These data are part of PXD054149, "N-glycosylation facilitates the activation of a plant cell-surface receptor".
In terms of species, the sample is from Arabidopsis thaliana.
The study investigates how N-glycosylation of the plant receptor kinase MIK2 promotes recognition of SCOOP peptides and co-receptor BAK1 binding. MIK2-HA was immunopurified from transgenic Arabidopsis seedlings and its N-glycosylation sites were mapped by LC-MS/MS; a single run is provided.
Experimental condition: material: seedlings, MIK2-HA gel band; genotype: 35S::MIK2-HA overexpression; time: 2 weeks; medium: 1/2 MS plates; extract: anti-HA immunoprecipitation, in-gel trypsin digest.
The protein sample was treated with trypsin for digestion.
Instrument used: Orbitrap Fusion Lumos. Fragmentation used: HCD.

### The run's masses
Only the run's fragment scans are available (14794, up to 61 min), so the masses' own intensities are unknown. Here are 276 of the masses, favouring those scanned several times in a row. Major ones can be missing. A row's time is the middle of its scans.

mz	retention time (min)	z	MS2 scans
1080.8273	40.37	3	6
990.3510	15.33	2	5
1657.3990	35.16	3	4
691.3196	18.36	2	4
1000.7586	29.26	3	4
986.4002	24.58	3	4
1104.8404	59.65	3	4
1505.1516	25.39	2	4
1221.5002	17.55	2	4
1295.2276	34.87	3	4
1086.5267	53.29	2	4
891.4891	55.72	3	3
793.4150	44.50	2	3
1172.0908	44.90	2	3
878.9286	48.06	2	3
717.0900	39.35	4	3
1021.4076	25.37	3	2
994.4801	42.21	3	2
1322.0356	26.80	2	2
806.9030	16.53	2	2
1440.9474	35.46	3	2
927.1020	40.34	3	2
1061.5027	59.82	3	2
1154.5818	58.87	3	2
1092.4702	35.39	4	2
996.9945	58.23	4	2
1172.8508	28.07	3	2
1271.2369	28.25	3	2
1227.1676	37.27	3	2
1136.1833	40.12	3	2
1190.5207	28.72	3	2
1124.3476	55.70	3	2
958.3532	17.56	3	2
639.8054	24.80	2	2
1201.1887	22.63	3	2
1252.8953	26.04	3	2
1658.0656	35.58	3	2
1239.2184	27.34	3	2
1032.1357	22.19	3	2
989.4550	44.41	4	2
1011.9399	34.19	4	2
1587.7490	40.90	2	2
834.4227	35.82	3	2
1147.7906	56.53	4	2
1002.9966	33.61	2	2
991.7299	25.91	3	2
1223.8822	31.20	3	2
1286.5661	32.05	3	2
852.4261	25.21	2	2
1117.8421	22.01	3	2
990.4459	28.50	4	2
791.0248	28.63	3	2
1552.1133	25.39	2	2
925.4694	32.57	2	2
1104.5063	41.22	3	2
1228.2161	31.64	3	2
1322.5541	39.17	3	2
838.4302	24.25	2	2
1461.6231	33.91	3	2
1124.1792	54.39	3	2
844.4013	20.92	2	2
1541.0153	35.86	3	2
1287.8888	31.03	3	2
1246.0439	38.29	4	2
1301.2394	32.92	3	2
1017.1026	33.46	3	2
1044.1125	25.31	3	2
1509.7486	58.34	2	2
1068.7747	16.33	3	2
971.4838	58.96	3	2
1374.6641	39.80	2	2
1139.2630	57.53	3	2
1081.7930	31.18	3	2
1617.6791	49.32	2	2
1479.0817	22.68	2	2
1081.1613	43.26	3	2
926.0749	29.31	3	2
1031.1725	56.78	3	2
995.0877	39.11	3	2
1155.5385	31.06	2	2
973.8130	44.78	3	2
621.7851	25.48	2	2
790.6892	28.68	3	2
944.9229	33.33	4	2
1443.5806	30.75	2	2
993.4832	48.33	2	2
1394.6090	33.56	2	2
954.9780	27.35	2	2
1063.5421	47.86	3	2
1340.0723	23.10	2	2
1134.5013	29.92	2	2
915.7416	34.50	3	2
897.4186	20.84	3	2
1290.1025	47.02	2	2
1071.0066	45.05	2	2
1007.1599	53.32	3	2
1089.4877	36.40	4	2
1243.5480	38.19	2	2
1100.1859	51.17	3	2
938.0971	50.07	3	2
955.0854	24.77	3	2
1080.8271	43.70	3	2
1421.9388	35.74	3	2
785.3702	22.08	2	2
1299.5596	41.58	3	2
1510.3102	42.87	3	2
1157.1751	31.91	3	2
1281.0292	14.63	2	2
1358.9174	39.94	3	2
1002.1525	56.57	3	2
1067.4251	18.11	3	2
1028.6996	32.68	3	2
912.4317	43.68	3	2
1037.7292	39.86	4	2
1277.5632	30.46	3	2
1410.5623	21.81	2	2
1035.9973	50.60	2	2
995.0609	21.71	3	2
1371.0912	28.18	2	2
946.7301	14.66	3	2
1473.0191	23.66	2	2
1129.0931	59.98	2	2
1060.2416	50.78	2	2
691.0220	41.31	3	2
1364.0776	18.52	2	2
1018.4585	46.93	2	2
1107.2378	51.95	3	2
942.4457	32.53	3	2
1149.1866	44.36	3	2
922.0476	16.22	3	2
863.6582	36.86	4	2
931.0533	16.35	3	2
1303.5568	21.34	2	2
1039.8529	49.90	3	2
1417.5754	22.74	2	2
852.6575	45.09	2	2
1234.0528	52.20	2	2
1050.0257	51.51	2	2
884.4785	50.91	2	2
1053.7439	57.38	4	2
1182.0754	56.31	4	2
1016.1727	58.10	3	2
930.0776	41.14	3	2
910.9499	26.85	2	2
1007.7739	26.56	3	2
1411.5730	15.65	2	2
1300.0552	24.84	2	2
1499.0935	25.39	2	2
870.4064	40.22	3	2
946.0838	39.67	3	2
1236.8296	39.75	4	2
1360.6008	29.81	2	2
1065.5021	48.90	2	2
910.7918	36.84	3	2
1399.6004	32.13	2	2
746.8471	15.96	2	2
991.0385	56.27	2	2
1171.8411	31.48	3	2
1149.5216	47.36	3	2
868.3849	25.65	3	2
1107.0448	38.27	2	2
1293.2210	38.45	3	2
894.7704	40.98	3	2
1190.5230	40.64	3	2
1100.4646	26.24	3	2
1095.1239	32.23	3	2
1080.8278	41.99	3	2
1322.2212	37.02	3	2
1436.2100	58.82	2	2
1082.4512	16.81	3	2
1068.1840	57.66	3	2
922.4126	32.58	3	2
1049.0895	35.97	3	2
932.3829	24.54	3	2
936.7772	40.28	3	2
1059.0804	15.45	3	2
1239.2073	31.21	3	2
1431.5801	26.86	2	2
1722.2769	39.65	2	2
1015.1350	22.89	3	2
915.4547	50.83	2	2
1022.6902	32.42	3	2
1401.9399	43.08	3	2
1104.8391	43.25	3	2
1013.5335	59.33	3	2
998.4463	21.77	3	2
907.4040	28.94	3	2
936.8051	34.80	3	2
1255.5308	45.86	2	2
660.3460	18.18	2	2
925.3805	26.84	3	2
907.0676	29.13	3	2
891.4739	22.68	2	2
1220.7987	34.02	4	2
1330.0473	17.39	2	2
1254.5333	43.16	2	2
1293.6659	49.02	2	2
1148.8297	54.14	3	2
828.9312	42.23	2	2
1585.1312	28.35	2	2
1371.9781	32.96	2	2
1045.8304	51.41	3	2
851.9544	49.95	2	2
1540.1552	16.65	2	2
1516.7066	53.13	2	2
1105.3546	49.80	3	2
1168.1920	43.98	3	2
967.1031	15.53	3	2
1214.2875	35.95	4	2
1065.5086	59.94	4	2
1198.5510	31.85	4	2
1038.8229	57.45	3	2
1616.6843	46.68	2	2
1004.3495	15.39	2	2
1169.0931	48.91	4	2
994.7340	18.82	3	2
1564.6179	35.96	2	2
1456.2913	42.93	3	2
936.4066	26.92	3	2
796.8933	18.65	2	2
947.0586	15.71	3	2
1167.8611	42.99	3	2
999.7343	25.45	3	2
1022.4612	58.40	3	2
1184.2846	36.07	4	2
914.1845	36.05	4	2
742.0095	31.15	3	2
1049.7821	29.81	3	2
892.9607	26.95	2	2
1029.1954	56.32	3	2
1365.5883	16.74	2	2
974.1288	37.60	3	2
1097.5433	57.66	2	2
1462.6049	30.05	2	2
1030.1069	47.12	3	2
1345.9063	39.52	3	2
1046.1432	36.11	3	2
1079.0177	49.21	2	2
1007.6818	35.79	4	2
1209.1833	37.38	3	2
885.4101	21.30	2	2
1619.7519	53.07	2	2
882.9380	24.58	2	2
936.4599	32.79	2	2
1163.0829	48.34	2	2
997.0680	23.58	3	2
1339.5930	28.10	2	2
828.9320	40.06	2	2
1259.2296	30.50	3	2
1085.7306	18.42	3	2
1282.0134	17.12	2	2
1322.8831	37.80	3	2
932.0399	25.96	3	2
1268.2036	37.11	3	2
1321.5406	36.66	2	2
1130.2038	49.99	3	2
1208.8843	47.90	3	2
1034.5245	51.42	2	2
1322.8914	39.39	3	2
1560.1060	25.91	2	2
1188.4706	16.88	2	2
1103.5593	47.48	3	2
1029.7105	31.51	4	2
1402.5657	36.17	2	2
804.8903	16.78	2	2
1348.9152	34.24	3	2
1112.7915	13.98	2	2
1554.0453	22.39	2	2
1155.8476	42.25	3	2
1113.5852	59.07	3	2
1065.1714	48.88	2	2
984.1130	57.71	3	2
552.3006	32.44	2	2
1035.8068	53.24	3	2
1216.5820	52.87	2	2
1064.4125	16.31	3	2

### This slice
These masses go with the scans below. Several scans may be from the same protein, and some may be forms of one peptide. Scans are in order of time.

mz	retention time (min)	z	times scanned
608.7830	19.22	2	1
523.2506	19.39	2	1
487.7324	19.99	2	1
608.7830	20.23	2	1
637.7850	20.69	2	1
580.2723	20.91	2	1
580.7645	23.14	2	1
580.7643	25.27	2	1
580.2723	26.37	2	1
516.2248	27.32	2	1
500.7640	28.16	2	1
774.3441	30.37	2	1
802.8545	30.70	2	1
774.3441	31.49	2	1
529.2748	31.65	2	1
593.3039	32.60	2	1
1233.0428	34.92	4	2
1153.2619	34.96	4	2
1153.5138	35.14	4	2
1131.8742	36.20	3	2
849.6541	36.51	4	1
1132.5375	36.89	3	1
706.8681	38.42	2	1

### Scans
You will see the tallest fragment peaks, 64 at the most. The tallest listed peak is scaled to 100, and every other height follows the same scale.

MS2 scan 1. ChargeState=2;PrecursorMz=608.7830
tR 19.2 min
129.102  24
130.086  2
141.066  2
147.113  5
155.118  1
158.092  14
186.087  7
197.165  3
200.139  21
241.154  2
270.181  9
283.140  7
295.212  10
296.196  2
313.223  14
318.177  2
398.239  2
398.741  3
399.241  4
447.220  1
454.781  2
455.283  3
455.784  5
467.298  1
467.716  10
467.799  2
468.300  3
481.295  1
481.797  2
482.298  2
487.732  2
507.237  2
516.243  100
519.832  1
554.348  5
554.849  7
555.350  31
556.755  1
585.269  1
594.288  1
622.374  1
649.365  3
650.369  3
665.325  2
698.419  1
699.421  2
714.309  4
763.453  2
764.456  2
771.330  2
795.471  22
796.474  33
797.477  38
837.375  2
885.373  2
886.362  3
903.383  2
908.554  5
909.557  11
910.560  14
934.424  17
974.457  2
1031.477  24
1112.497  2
Peaks accounted for:
y_1-H2O: 129.102
y_1-NH3: 130.086
y_1: 147.113
a_2: 158.092
b_2: 186.087
b_3: 283.140
y_3: 318.177
y_4: 447.220
y_8++: 467.716
y_9-H2O++: 507.237
y_9++: 516.243
PPD(cam)AF internal: 585.269
y_5: 594.288
y_6: 665.325
PPD(cam)AFE internal: 714.309
y_7: 837.375
y_8: 934.424
y_9: 1031.477
Sequences that fit:
1. NAPPD(cam)AFEGNK (0.90)
Source protein: MDIS1-interacting receptor like kinase 2 (MIK2, Q8VZG8)

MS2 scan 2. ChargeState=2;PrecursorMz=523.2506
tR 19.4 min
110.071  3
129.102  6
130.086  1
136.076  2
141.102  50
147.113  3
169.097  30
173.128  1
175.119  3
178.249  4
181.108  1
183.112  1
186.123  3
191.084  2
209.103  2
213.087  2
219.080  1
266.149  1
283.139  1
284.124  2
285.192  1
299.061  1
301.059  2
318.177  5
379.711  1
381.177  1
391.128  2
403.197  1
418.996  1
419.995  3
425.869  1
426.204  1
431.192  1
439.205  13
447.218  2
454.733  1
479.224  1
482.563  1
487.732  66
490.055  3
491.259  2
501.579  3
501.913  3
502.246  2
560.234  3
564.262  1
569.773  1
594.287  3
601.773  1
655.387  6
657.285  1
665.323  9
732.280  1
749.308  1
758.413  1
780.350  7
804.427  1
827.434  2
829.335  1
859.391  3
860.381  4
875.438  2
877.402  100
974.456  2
Against scan 1, the neutral mass is about 171.06 Da lighter. The peaks in common include scan 1's y_1, y_3, y_4, y_5 and y_6.
Peaks accounted for:
y_1-H2O: 129.102
y_1-NH3: 130.086
a_2: 141.102
y_1: 147.113
b_2: 169.097
PD internal: 213.087
b_3: 266.149
PDA internal: 284.124
y_3: 318.177
b_4: 381.177
PDAF internal: 431.192
y_8++: 439.205
y_4: 447.218
y_9++: 487.732
PDAFE internal: 560.234
y_5: 594.287
PPDAFE internal: 657.285
y_6: 665.323
y_7: 780.350
y_8-H2O: 859.391
y_8-NH3: 860.381
y_8: 877.402
y_9: 974.456
Sequences that fit:
1. APPDAFEGNK (0.99)
Source protein: MDIS1-interacting receptor like kinase 2 (MIK2, Q8VZG8)

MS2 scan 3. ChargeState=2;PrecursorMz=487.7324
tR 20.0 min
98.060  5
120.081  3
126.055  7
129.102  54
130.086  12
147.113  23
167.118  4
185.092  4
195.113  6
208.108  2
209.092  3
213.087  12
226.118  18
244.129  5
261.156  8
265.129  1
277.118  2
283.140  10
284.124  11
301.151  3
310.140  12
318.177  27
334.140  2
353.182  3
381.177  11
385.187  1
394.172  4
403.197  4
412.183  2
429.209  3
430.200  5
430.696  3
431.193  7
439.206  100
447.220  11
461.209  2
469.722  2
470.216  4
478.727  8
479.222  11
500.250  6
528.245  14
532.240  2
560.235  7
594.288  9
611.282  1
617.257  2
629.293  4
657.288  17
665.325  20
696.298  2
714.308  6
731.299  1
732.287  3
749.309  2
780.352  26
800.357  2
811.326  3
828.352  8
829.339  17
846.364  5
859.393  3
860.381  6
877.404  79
Compared with scan 2, the neutral mass is about 71.04 Da lighter. The peaks in common include that scan's y_1, y_3, y_4, y_5, y_6, y_7, y_8 and y_8++. Moved by the same mass: scan 2's b_3 to 195.113 (b_2 here), b_4 to 310.140 (b_3 here).
Peaks accounted for:
Imm-F: 120.081
y_1-H2O: 129.102
y_1-NH3: 130.086
y_1: 147.113
a_2: 167.118
PD-CO internal: 185.092
b_2: 195.113
PD internal: 213.087
y_2-NH3: 244.129
y_2: 261.156
FE internal: 277.118
PDA internal: 284.124
y_3-NH3: 301.151
b_3: 310.140
y_3: 318.177
DAF internal: 334.140
a_4: 353.182
b_4: 381.177
y_4-H2O: 429.209
y_8-NH3++: 430.696
PDAF internal: 431.193
y_8++: 439.206
y_4: 447.220
p-H2O++: 478.727
p-NH3++: 479.222
a_5: 500.250
b_5: 528.245
PDAFE internal: 560.235
y_5: 594.288
PDAFEG internal: 617.257
a_6: 629.293
b_6: 657.288
y_6: 665.325
b_7-H2O: 696.298
b_7: 714.308
y_7: 780.352
a_8: 800.357
b_8-NH3: 811.326
b_8: 828.352
y_8-H2O: 859.393
y_8-NH3: 860.381
y_8: 877.404
Sequences that fit:
1. PPDAFEGNK (0.99)
Source protein: MDIS1-interacting receptor like kinase 2 (MIK2, Q8VZG8)

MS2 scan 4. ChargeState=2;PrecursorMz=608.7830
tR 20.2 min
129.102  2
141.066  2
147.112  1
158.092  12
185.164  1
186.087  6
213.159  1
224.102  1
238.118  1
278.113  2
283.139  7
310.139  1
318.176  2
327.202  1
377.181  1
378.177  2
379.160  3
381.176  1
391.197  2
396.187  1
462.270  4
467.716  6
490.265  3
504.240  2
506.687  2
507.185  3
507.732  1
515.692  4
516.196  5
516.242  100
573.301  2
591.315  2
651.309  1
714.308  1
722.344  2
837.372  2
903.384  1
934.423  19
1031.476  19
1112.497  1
The same precursor as scan 1. A modification may sit on another residue here, which would move the fragments between the two sites. Recurring here: scan 1's b_3, y_1, y_3, y_7, y_8, y_8++, y_9 and y_9++.
Peaks accounted for:
y_1-H2O: 129.102
y_1: 147.112
a_2: 158.092
b_2: 186.087
b_3: 283.139
PPD internal: 310.139
y_3: 318.176
APPD internal: 381.176
y_8++: 467.716
y_4: 504.240
y_9-NH3++: 507.732
y_9++: 516.242
y_5: 651.309
PPDAFE(cam) internal: 714.308
y_6: 722.344
y_7: 837.372
y_8: 934.423
y_9: 1031.476
Sequences that fit:
1. NAPPDAFE(cam)GNK (0.75)
2. something unlisted (0.25)
Source protein: MDIS1-interacting receptor like kinase 2 (MIK2, Q8VZG8), if the peptide is right

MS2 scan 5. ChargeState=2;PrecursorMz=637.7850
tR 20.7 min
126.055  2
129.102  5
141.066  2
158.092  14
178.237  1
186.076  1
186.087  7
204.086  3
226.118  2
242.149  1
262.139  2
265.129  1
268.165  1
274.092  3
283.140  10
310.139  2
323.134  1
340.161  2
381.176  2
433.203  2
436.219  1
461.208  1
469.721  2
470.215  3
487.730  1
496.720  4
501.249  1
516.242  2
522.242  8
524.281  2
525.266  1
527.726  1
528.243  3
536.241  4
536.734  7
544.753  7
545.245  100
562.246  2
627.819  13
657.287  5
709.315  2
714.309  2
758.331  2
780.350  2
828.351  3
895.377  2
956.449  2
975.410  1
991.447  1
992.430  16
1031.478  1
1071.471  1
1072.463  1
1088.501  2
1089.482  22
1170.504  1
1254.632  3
Relative to scan 1, the neutral mass is about 58.00 Da heavier. Recurring here: that scan's b_2 and b_3. Shifted by that mass, divided by the ion's charge: scan 1's y_7 to 895.377 (y_8 here), y_8 to 992.430 (y_9 here), y_8++ to 496.720 (y_9++ here), y_9 to 1089.482 (y_10 here), y_9++ to 545.245 (y_10++ here).
Peaks accounted for:
a_2: 158.092
b_2: 186.087
y_2: 262.139
b_3-H2O: 265.129
b_3: 283.140
PPD internal: 310.139
APPD internal: 381.176
y_4: 433.203
y_9++: 496.720
PPDAF internal: 528.243
y_10-H2O++: 536.241
y_10-NH3++: 536.734
y_10++: 545.245
y_5: 562.246
PPDAFE internal: 657.287
y_6: 709.315
y_7: 780.350
y_8: 895.377
y_9-NH3: 975.410
y_9: 992.430
y_10-H2O: 1071.471
y_10-NH3: 1072.463
y_10: 1089.482
Sequences that fit:
1. NAPPDAFEGNKD (0.99)
Source protein: MDIS1-interacting receptor like kinase 2 (MIK2, Q8VZG8)

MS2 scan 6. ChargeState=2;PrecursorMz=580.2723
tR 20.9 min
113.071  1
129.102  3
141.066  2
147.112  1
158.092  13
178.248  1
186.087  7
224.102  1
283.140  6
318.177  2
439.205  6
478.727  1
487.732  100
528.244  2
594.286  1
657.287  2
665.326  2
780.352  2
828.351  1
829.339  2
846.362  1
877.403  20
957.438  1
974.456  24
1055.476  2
Compared with scan 1, the neutral mass is about 57.02 Da lighter. The peaks in common include that scan's b_2, b_3, y_1, y_3, y_5 and y_6. Shifted by that mass, divided by the ion's charge: that scan's y_7 to 780.352, y_8 to 877.403, y_8++ to 439.205, y_9 to 974.456, y_9++ to 487.732.
Peaks accounted for:
y_1-H2O: 129.102
y_1: 147.112
a_2: 158.092
b_2: 186.087
b_3: 283.140
y_3: 318.177
y_8++: 439.205
y_9-H2O++: 478.727
y_9++: 487.732
PPDAF internal: 528.244
y_5: 594.286
PPDAFE internal: 657.287
y_6: 665.326
y_7: 780.352
y_8: 877.403
y_9-NH3: 957.438
y_9: 974.456
Sequences that fit:
1. NAPPDAFEGNK (0.99)
Source protein: MDIS1-interacting receptor like kinase 2 (MIK2, Q8VZG8)

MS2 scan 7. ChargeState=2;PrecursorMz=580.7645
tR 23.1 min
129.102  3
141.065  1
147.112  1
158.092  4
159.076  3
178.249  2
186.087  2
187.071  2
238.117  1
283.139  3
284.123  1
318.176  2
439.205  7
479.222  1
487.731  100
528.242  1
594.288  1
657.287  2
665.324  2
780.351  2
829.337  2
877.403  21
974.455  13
Compared with scan 6, this peptide measures about 0.98 Da heavier. Shared peaks include scan 6's y_3, y_5, y_6, y_7, y_8, y_8++, y_9 and y_9++. Moved by the same mass: that scan's b_2 to 187.071, b_3 to 284.123.
Peaks accounted for:
y_1-H2O: 129.102
y_1: 147.112
a_2: 159.076
b_2: 187.071
b_3: 284.123
y_3: 318.176
y_8++: 439.205
y_9-NH3++: 479.222
y_9++: 487.731
PPDAF internal: 528.242
y_5: 594.288
PPDAFE internal: 657.287
y_6: 665.324
y_7: 780.351
y_8: 877.403
y_9: 974.455
Sequences that fit:
1. N(deam)APPDAFEGNK (0.95)
Source protein: MDIS1-interacting receptor like kinase 2 (MIK2, Q8VZG8)

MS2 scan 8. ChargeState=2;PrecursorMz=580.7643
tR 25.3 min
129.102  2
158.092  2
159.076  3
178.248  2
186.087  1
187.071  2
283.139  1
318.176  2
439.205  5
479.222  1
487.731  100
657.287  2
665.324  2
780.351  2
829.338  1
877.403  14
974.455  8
The same precursor as scan 7, but 2 min later. The peaks in common include that scan's b_2, y_3, y_6, y_7, y_8, y_8++, y_9 and y_9++.
Peaks accounted for:
y_1-H2O: 129.102
a_2: 159.076
b_2: 187.071
y_3: 318.176
y_8++: 439.205
y_9-NH3++: 479.222
y_9++: 487.731
PPDAFE internal: 657.287
y_6: 665.324
y_7: 780.351
y_8: 877.403
y_9: 974.455
Sequences that fit:
1. N(deam)APPDAFEGNK (0.98)
Source protein: MDIS1-interacting receptor like kinase 2 (MIK2, Q8VZG8)

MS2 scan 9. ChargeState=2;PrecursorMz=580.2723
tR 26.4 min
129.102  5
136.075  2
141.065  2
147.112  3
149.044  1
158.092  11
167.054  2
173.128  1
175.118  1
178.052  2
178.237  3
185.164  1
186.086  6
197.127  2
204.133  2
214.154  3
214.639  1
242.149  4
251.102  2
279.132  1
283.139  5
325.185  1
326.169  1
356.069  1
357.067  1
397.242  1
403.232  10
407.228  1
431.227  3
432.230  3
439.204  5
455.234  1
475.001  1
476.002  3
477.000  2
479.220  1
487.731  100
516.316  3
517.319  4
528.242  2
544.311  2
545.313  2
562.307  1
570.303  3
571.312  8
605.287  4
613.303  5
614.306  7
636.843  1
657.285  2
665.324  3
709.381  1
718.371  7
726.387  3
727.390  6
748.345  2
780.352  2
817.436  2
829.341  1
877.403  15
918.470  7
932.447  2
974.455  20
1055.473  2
The same precursor as scan 6, but 5 min later. Shared peaks include scan 6's b_3, y_1, y_6, y_7, y_8, y_8++, y_9 and y_9++.
Peaks accounted for:
y_1-H2O: 129.102
y_1: 147.112
a_2: 158.092
b_2: 186.086
b_3: 283.139
y_8++: 439.204
y_9-NH3++: 479.220
y_9++: 487.731
PPDAF internal: 528.242
PPDAFE internal: 657.285
y_6: 665.324
y_7: 780.352
y_8: 877.403
y_9: 974.455
Sequences that fit:
1. NAPPDAFEGNK (0.99)
Source protein: MDIS1-interacting receptor like kinase 2 (MIK2, Q8VZG8)

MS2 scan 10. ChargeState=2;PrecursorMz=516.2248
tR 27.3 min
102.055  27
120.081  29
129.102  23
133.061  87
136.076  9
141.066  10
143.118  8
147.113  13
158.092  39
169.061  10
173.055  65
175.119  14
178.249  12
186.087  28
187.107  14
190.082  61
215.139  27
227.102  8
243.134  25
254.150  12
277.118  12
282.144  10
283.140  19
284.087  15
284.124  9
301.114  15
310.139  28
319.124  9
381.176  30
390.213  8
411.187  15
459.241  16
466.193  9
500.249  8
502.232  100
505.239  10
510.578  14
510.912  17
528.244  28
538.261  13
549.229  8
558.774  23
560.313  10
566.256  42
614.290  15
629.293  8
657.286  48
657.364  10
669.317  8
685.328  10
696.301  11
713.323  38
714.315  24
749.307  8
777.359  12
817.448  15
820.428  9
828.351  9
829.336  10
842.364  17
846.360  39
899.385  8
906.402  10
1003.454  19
Against scan 6, the neutral mass is about 128.10 Da lighter. The peaks in common include that scan's b_2 and b_3. Moved by the same mass: scan 6's y_3 to 190.082 (y_2 here), y_5 to 466.193 (y_4 here), y_8 to 749.307 (y_7 here), y_9 to 846.360 (y_8 here).
Peaks accounted for:
Imm-E: 102.055
Imm-F: 120.081
y_1: 133.061
a_2: 158.092
b_2-NH3: 169.061
y_2-NH3: 173.055
b_2: 186.087
y_2: 190.082
FE internal: 277.118
b_3: 283.140
PDA internal: 284.124
y_3-H2O: 301.114
PPD internal: 310.139
y_3: 319.124
APPD internal: 381.176
y_4: 466.193
PPDAF internal: 528.244
a_6: 538.261
b_6-NH3: 549.229
b_6: 566.256
PPDAFE internal: 657.286
a_7: 685.328
b_7-NH3: 696.301
b_7: 713.323
y_7: 749.307
y_8-H2O: 828.351
y_8-NH3: 829.336
b_8: 842.364
y_8: 846.360
b_9: 899.385
Sequences that fit:
1. NAPPDAFEGN (0.99)
Source protein: MDIS1-interacting receptor like kinase 2 (MIK2, Q8VZG8)

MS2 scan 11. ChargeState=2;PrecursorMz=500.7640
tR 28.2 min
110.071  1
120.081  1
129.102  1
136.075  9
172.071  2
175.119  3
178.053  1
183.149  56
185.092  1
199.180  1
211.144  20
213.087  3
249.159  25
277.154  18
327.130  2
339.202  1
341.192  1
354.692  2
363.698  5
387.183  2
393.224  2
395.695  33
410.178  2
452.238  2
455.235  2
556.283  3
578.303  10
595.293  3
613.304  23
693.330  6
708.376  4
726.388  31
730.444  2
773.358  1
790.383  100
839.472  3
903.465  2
Peaks accounted for:
Imm-F: 120.081
y_1: 175.119
a_2: 183.149
PD-CO internal: 185.092
b_2: 211.144
PD internal: 213.087
PDN internal: 327.130
y_7-NH3++: 387.183
y_3: 393.224
y_7++: 395.695
y_8++: 452.238
y_5: 578.303
y_6: 693.330
y_7-NH3: 773.358
y_7: 790.383
y_8: 903.465
Sequences that fit:
1. PIPDNAAFR (0.99)
Source protein: MDIS1-interacting receptor like kinase 2 (MIK2, Q8VZG8)

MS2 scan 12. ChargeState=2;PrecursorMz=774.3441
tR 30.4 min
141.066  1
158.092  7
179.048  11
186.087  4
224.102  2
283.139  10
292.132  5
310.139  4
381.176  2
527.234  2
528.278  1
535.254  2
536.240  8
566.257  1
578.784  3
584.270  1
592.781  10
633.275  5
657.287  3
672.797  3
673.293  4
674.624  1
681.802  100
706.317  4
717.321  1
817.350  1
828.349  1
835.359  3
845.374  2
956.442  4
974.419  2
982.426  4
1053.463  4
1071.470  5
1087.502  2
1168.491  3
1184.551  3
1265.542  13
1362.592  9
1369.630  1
Compared with scan 5, this peptide measures about 273.12 Da heavier. The peaks in common include that scan's b_2 and b_3. Shifted by that mass: that scan's y_2 to 535.254 (y_4 here), y_4 to 706.317 (y_6 here), y_5 to 835.359 (y_7 here), y_6 to 982.426 (y_8 here), y_7 to 1053.463 (y_9 here).
Peaks accounted for:
a_2: 158.092
y_1: 179.048
b_2: 186.087
b_3: 283.139
y_2: 292.132
PPD internal: 310.139
APPD internal: 381.176
y_9++: 527.234
y_4: 535.254
b_6: 566.257
y_11++: 633.275
PPDAFE internal: 657.287
y_12-H2O++: 672.797
y_12-NH3++: 673.293
y_12++: 681.802
y_6: 706.317
y_13++: 717.321
y_7-H2O: 817.350
y_7: 835.359
y_8: 982.426
y_9: 1053.463
y_10: 1168.491
y_11: 1265.542
y_12: 1362.592
b_13: 1369.630
Sequences that fit:
1. NAPPDAFEGNKDLC(cam) (0.99)
Source protein: MDIS1-interacting receptor like kinase 2 (MIK2, Q8VZG8)

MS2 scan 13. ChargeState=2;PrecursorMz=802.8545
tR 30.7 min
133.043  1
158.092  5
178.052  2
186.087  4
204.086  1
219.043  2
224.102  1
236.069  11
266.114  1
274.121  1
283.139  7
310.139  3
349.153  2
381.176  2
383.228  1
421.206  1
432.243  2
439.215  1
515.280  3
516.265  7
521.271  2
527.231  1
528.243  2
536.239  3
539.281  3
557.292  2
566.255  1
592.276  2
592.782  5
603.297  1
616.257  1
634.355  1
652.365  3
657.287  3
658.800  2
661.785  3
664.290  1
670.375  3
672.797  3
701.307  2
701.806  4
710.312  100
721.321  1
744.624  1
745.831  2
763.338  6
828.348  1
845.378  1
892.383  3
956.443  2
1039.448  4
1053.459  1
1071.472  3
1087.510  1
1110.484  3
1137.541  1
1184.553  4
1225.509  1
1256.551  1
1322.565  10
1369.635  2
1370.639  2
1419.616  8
Relative to scan 12, the neutral mass is about 57.02 Da heavier. Recurring here: scan 12's b_2, b_3, b_6 and b_13. Moved by the same mass: scan 12's y_1 to 236.069 (y_2 here), y_2 to 349.153 (y_3 here), y_4 to 592.276 (y_5 here), y_6 to 763.338 (y_7 here), y_7 to 892.383 (y_8 here).
Peaks accounted for:
Imm-C(cam): 133.043
a_2: 158.092
b_2: 186.087
y_2: 236.069
b_3-NH3: 266.114
LC(cam) internal: 274.121
b_3: 283.139
PPD internal: 310.139
y_3: 349.153
APPD internal: 381.176
PPDAF internal: 528.243
b_6: 566.255
y_5: 592.276
PPDAFE internal: 657.287
y_12++: 661.785
y_13-H2O++: 701.307
y_13-H2O++ isotope: 701.806
y_13++: 710.312
y_14++: 745.831
y_7: 763.338
y_8: 892.383
y_9: 1039.448
y_10: 1110.484
y_11: 1225.509
b_12: 1256.551
y_12: 1322.565
b_13: 1369.635
b_13 isotope: 1370.639
y_13: 1419.616
Sequences that fit:
1. NAPPDAFEGNKDLC(cam)G (0.99)
Source protein: MDIS1-interacting receptor like kinase 2 (MIK2, Q8VZG8)

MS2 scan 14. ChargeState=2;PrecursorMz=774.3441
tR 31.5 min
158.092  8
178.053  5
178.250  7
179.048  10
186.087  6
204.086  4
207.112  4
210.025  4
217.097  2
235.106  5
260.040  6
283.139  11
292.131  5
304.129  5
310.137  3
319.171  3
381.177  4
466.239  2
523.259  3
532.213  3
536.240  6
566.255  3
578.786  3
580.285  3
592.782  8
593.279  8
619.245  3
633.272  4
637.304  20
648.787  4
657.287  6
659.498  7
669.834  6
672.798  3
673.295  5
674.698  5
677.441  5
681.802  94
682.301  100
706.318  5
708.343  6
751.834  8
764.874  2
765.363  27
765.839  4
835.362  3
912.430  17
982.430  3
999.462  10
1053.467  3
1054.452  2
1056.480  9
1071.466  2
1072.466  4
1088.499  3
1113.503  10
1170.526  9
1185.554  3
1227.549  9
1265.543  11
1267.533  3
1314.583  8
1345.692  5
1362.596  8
The same precursor as scan 12. Recurring here: scan 12's y_6, y_7, y_8, y_9, y_11, y_11++, y_12 and y_12++.
Peaks accounted for:
a_2: 158.092
y_1: 179.048
b_2: 186.087
b_3: 283.139
y_2: 292.131
PPD internal: 310.137
APPD internal: 381.177
b_6: 566.255
y_11++: 633.272
PPDAFE internal: 657.287
y_12-H2O++: 672.798
y_12-NH3++: 673.295
y_12++: 681.802
y_12++ isotope: 682.301
y_6: 706.318
y_7: 835.362
y_8: 982.430
y_9: 1053.467
y_11: 1265.543
y_12: 1362.596
Sequences that fit:
1. NAPPDAFEGNKDLC(cam) (0.99)
Source protein: MDIS1-interacting receptor like kinase 2 (MIK2, Q8VZG8)

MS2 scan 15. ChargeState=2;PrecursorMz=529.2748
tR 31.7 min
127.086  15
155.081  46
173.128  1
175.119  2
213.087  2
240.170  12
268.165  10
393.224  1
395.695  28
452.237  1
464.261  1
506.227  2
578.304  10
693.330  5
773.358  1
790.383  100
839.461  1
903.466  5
Relative to scan 11, this peptide measures about 57.02 Da heavier. Shared peaks include that scan's y_1, y_3, y_5, y_6, y_7, y_7++, y_8 and y_8++. Moved by the same mass: that scan's b_2 to 268.165 (b_3 here).
Peaks accounted for:
a_2: 127.086
b_2: 155.081
y_1: 175.119
PD internal: 213.087
a_3: 240.170
b_3: 268.165
y_3: 393.224
y_7++: 395.695
y_8++: 452.237
y_4: 464.261
y_5: 578.304
y_6: 693.330
y_7-NH3: 773.358
y_7: 790.383
y_8: 903.466
Sequences that fit:
1. GPIPDNAAFR (0.99)
Source protein: MDIS1-interacting receptor like kinase 2 (MIK2, Q8VZG8)

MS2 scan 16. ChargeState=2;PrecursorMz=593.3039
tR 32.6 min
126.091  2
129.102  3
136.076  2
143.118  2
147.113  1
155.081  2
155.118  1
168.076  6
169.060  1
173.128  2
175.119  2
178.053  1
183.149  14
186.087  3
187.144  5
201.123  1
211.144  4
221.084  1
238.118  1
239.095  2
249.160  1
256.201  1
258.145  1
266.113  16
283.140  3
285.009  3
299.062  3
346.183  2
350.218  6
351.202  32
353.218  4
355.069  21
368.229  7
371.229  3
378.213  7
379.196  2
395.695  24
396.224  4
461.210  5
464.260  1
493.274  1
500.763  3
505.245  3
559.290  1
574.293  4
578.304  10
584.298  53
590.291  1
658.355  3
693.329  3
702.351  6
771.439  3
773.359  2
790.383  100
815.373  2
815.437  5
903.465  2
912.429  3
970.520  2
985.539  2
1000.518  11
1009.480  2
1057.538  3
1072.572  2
Against scan 15, this peptide measures about 128.06 Da heavier. Shared peaks include scan 15's y_1, y_4, y_5, y_6, y_7, y_7++ and y_8. Moved by the same mass: that scan's b_2 to 283.140 (b_3 here), b_3 to 396.224 (b_4 here).
Peaks accounted for:
GP internal: 155.081
b_2-H2O: 168.076
b_2-NH3: 169.060
y_1: 175.119
PI-CO internal: 183.149
b_2: 186.087
PI internal: 211.144
b_3-NH3: 266.113
b_3: 283.140
a_4: 368.229
b_4-H2O: 378.213
b_4-NH3: 379.196
y_7++: 395.695
b_4: 396.224
y_4: 464.260
b_5: 493.274
y_9++: 500.763
y_5: 578.304
p-H2O++: 584.298
b_6-H2O: 590.291
y_6: 693.329
y_7-NH3: 773.359
y_7: 790.383
y_8: 903.465
y_9: 1000.518
y_10: 1057.538
Sequences that fit:
1. QGPIPDNAAFR (0.99)
Source protein: MDIS1-interacting receptor like kinase 2 (MIK2, Q8VZG8)

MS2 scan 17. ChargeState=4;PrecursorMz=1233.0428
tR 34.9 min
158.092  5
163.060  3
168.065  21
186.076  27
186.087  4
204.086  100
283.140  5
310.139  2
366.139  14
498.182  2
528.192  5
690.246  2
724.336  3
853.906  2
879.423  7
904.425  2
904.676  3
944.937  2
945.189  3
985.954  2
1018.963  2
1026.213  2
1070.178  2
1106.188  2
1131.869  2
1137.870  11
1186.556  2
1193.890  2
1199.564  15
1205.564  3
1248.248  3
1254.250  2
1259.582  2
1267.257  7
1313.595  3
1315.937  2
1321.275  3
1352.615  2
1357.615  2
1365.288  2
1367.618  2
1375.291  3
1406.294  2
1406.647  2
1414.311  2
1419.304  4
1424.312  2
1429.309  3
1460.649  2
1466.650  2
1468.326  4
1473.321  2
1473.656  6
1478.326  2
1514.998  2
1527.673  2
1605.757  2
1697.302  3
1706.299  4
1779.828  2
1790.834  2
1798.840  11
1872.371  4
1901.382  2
Peaks accounted for: none made
Sequences that fit: no reliable match

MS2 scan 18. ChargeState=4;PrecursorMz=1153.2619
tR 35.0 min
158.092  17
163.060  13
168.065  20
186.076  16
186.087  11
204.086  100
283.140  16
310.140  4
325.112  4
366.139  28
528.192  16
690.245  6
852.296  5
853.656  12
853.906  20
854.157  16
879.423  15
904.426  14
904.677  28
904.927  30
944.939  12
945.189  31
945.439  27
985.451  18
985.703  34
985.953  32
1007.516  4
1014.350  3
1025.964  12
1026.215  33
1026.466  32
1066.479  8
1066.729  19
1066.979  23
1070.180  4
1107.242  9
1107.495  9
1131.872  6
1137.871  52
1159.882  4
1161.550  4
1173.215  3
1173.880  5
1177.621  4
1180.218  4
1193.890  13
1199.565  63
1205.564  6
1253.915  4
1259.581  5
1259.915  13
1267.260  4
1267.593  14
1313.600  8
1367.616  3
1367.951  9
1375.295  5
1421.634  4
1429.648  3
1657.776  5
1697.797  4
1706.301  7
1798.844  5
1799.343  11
Peaks accounted for: none made
Sequences that fit: none found

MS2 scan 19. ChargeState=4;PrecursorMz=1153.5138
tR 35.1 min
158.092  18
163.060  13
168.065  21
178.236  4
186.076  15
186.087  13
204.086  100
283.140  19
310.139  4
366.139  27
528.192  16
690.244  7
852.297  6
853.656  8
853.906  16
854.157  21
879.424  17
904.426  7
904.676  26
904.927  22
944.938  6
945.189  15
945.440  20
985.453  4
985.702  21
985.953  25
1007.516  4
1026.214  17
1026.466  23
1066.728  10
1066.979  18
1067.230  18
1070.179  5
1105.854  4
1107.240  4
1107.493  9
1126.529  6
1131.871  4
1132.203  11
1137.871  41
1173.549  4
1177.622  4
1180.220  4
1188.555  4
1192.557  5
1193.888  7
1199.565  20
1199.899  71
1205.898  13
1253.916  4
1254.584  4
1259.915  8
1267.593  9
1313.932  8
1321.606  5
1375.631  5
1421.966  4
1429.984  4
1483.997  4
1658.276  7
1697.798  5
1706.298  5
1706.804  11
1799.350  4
Peaks accounted for: none made
Sequences that fit: no peptide assigned

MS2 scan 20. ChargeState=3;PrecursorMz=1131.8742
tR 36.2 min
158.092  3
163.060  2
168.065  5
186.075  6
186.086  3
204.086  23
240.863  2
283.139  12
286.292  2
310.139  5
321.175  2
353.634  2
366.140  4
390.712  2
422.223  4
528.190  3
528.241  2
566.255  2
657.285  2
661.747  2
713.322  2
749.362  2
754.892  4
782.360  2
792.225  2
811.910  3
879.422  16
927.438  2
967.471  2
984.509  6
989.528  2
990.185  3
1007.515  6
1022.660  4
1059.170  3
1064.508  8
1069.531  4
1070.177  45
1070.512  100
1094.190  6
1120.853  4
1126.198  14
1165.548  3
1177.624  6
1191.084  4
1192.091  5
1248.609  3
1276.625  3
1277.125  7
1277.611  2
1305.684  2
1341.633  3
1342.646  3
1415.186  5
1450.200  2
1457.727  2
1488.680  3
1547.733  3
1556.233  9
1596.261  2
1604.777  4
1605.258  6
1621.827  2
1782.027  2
Against scan 13, the neutral mass is about 1788.91 Da heavier. The peaks in common include that scan's b_2, b_3 and b_6. Shifted by that mass, divided by the ion's charge: scan 13's y_12++ to 1556.233 (y_29++ here), y_13++ to 1604.777 (y_30++ here).
Peaks accounted for:
a_2: 158.092
b_2: 186.086
b_3: 283.139
PPD internal: 310.139
y_3: 321.175
y_4: 422.223
PPDAF internal: 528.241
b_6: 566.255
PPDAFE internal: 657.285
b_7: 713.322
y_7: 782.360
y_8: 879.422
y_9: 1007.515
y_20++: 1069.531
y_30+++: 1070.177
y_30+++ isotope: 1070.512
p-NH3+++: 1126.198
y_11: 1177.624
y_22++: 1191.084
y_24++: 1276.625
y_24++ isotope: 1277.125
y_12: 1305.684
y_27++: 1450.200
y_29-NH3++: 1547.733
y_29++: 1556.233
y_30-NH3++: 1596.261
y_30++: 1604.777
y_15: 1621.827
Sequences that fit:
1. NAPPDAFEGNKDLC(cam)GSVNTTQGLKPC(cam)SITSSK (0.99)
Source protein: MDIS1-interacting receptor like kinase 2 (MIK2, Q8VZG8)

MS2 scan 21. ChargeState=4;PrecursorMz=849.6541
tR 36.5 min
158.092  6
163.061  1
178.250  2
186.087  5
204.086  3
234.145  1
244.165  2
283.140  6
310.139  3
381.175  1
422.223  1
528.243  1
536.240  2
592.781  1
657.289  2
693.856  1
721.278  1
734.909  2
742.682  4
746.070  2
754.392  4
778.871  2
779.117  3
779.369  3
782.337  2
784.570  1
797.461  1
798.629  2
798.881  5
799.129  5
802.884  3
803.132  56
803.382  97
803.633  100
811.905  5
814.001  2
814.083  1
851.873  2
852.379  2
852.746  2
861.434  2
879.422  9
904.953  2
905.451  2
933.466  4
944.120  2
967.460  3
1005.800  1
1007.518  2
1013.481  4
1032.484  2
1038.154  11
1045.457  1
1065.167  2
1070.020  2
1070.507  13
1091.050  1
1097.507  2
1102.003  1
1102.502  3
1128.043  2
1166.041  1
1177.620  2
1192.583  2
Peaks accounted for:
a_2: 158.092
b_2: 186.087
y_2: 234.145
b_3: 283.140
PPD internal: 310.139
APPD internal: 381.175
y_4: 422.223
PPDAF internal: 528.243
PPDAFE internal: 657.289
y_14++: 754.392
y_29++++: 778.871
y_29++++ isotope: 779.117
y_29++++ 2nd isotope: 779.369
y_30++++: 803.132
y_30++++ isotope: 803.382
y_30++++ 2nd isotope: 803.633
y_15++: 811.905
y_16++: 861.434
y_8: 879.422
y_17++: 904.953
y_17++ isotope: 905.451
y_18++: 933.466
y_27+++: 967.460
y_28+++: 1005.800
y_9: 1007.518
y_19++: 1013.481
y_29+++: 1038.154
b_20++: 1045.457
y_20++: 1070.020
y_30+++: 1070.507
y_11: 1177.620
Sequences that fit:
1. NAPPDAFEGNKDLC(cam)GSVN(deam)TTQGLKPC(cam)SITSSK at M+1 (0.90)
Source protein: MDIS1-interacting receptor like kinase 2 (MIK2, Q8VZG8)

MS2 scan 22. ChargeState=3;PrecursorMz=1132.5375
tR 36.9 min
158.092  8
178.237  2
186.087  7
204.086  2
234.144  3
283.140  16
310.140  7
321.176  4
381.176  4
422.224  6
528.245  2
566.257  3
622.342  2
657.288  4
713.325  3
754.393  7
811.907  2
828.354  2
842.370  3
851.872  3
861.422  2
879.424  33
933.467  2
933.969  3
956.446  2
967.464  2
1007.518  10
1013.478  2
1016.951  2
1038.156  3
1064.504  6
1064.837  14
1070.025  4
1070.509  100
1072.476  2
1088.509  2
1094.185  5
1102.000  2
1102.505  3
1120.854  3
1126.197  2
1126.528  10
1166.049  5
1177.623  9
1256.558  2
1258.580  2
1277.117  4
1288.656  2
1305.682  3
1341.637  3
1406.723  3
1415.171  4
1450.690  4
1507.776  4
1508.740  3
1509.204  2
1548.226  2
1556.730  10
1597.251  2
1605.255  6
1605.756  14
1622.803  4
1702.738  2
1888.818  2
Peaks accounted for:
a_2: 158.092
b_2: 186.087
y_2: 234.144
b_3: 283.140
PPD internal: 310.140
y_3: 321.176
APPD internal: 381.176
y_4: 422.224
PPDAF internal: 528.245
b_6: 566.257
y_6: 622.342
PPDAFE internal: 657.288
b_7: 713.325
y_14++: 754.393
y_15++: 811.907
b_16-H2O++: 828.354
b_8: 842.370
y_8: 879.424
y_18++: 933.467
y_18++ isotope: 933.969
y_9: 1007.518
y_19++: 1013.478
y_29+++: 1038.156
y_20++: 1070.025
y_30+++: 1070.509
y_31+++: 1094.185
p-H2O+++: 1126.197
p-NH3+++: 1126.528
y_11: 1177.623
b_12: 1256.558
b_24++: 1258.580
y_24++: 1277.117
y_12-NH3: 1288.656
y_12: 1305.682
y_25++: 1341.637
y_13: 1406.723
y_26++: 1415.171
y_27++: 1450.690
y_14: 1507.776
y_29-NH3++: 1548.226
y_29++: 1556.730
y_30++: 1605.255
y_30++ isotope: 1605.756
y_15: 1622.803
Sequences that fit:
1. NAPPDAFEGNKDLC(cam)GSVN(deam)TTQGLKPC(cam)SITSSK at M+1 (0.90)
Source protein: MDIS1-interacting receptor like kinase 2 (MIK2, Q8VZG8)

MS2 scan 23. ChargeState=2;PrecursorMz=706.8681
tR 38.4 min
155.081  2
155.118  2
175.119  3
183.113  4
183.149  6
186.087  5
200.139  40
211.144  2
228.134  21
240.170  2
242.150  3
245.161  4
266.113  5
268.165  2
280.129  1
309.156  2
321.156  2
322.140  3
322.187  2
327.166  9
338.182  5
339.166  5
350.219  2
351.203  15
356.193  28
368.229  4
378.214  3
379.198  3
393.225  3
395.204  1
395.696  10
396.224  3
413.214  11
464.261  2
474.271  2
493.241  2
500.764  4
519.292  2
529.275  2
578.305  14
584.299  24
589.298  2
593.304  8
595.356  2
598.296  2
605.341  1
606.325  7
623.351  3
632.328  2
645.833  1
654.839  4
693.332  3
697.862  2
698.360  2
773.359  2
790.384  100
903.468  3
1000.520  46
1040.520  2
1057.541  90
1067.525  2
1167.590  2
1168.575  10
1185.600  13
Against scan 16, the neutral mass is about 227.13 Da heavier. Recurring here: that scan's y_5, y_6, y_7, y_7++, y_8, y_9, y_9++ and y_10. Shifted by that mass: that scan's b_2 to 413.214 (b_4 here), b_4 to 623.351 (b_6 here).
Peaks accounted for:
GP internal: 155.081
y_1: 175.119
PI-CO internal: 183.149
QG internal: 186.087
a_2: 200.139
PI internal: 211.144
b_2: 228.134
LQ internal: 242.150
GPI internal: 268.165
y_2: 322.187
b_3-H2O: 338.182
b_3-NH3: 339.166
b_3: 356.193
y_3: 393.225
b_4-H2O: 395.204
y_7++: 395.696
LQGP internal: 396.224
b_4: 413.214
y_4: 464.261
b_5-NH3: 493.241
y_9++: 500.764
y_10++: 529.275
y_5: 578.305
y_11-H2O++: 584.299
y_11++: 593.304
a_6: 595.356
b_6-H2O: 605.341
b_6-NH3: 606.325
b_6: 623.351
y_6: 693.332
p-H2O++: 697.862
p-NH3++: 698.360
y_7-NH3: 773.359
y_7: 790.384
y_8: 903.468
y_9: 1000.520
y_10-NH3: 1040.520
y_10: 1057.541
y_11-H2O: 1167.590
y_11-NH3: 1168.575
y_11: 1185.600
Sequences that fit:
1. NLQGPIPDNAAFR (0.99)
Source protein: MDIS1-interacting receptor like kinase 2 (MIK2, Q8VZG8)

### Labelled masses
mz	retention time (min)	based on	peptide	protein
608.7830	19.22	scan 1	NAPPD(cam)AFEGNK	MIK2
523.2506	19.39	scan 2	APPDAFEGNK	MIK2
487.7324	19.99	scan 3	PPDAFEGNK	MIK2
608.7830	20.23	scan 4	NAPPDAFE(cam)GNK (uncertain)	MIK2, if the peptide is right
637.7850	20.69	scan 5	NAPPDAFEGNKD	MIK2
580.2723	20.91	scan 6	NAPPDAFEGNK	MIK2
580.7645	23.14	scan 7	N(deam)APPDAFEGNK	MIK2
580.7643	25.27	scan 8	N(deam)APPDAFEGNK	MIK2
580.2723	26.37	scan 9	NAPPDAFEGNK	MIK2
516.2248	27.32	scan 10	NAPPDAFEGN	MIK2
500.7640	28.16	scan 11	PIPDNAAFR	MIK2
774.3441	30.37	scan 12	NAPPDAFEGNKDLC(cam)	MIK2
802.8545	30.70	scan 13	NAPPDAFEGNKDLC(cam)G	MIK2
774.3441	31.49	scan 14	NAPPDAFEGNKDLC(cam)	MIK2
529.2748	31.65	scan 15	GPIPDNAAFR	MIK2
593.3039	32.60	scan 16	QGPIPDNAAFR	MIK2
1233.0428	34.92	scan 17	unlabelled	-
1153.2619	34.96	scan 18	unlabelled	-
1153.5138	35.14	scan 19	unlabelled	-
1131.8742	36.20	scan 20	NAPPDAFEGNKDLC(cam)GSVNTTQGLKPC(cam)SITSSK	MIK2
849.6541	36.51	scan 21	NAPPDAFEGNKDLC(cam)GSVN(deam)TTQGLKPC(cam)SITSSK at M+1	MIK2
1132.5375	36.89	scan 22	NAPPDAFEGNKDLC(cam)GSVN(deam)TTQGLKPC(cam)SITSSK at M+1	MIK2
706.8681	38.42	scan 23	NLQGPIPDNAAFR	MIK2

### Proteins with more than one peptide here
- Scans 1, 2, 3, 5, 6, 7, 8, 9, 10, 11, 12, 13, 14, 15, 16, 20, 21, 22 and 23: 12 peptides of MDIS1-interacting receptor like kinase 2 (MIK2, Q8VZG8). These scans cover residues 657-701 of its 1045 residues. Scan 4 may belong here too.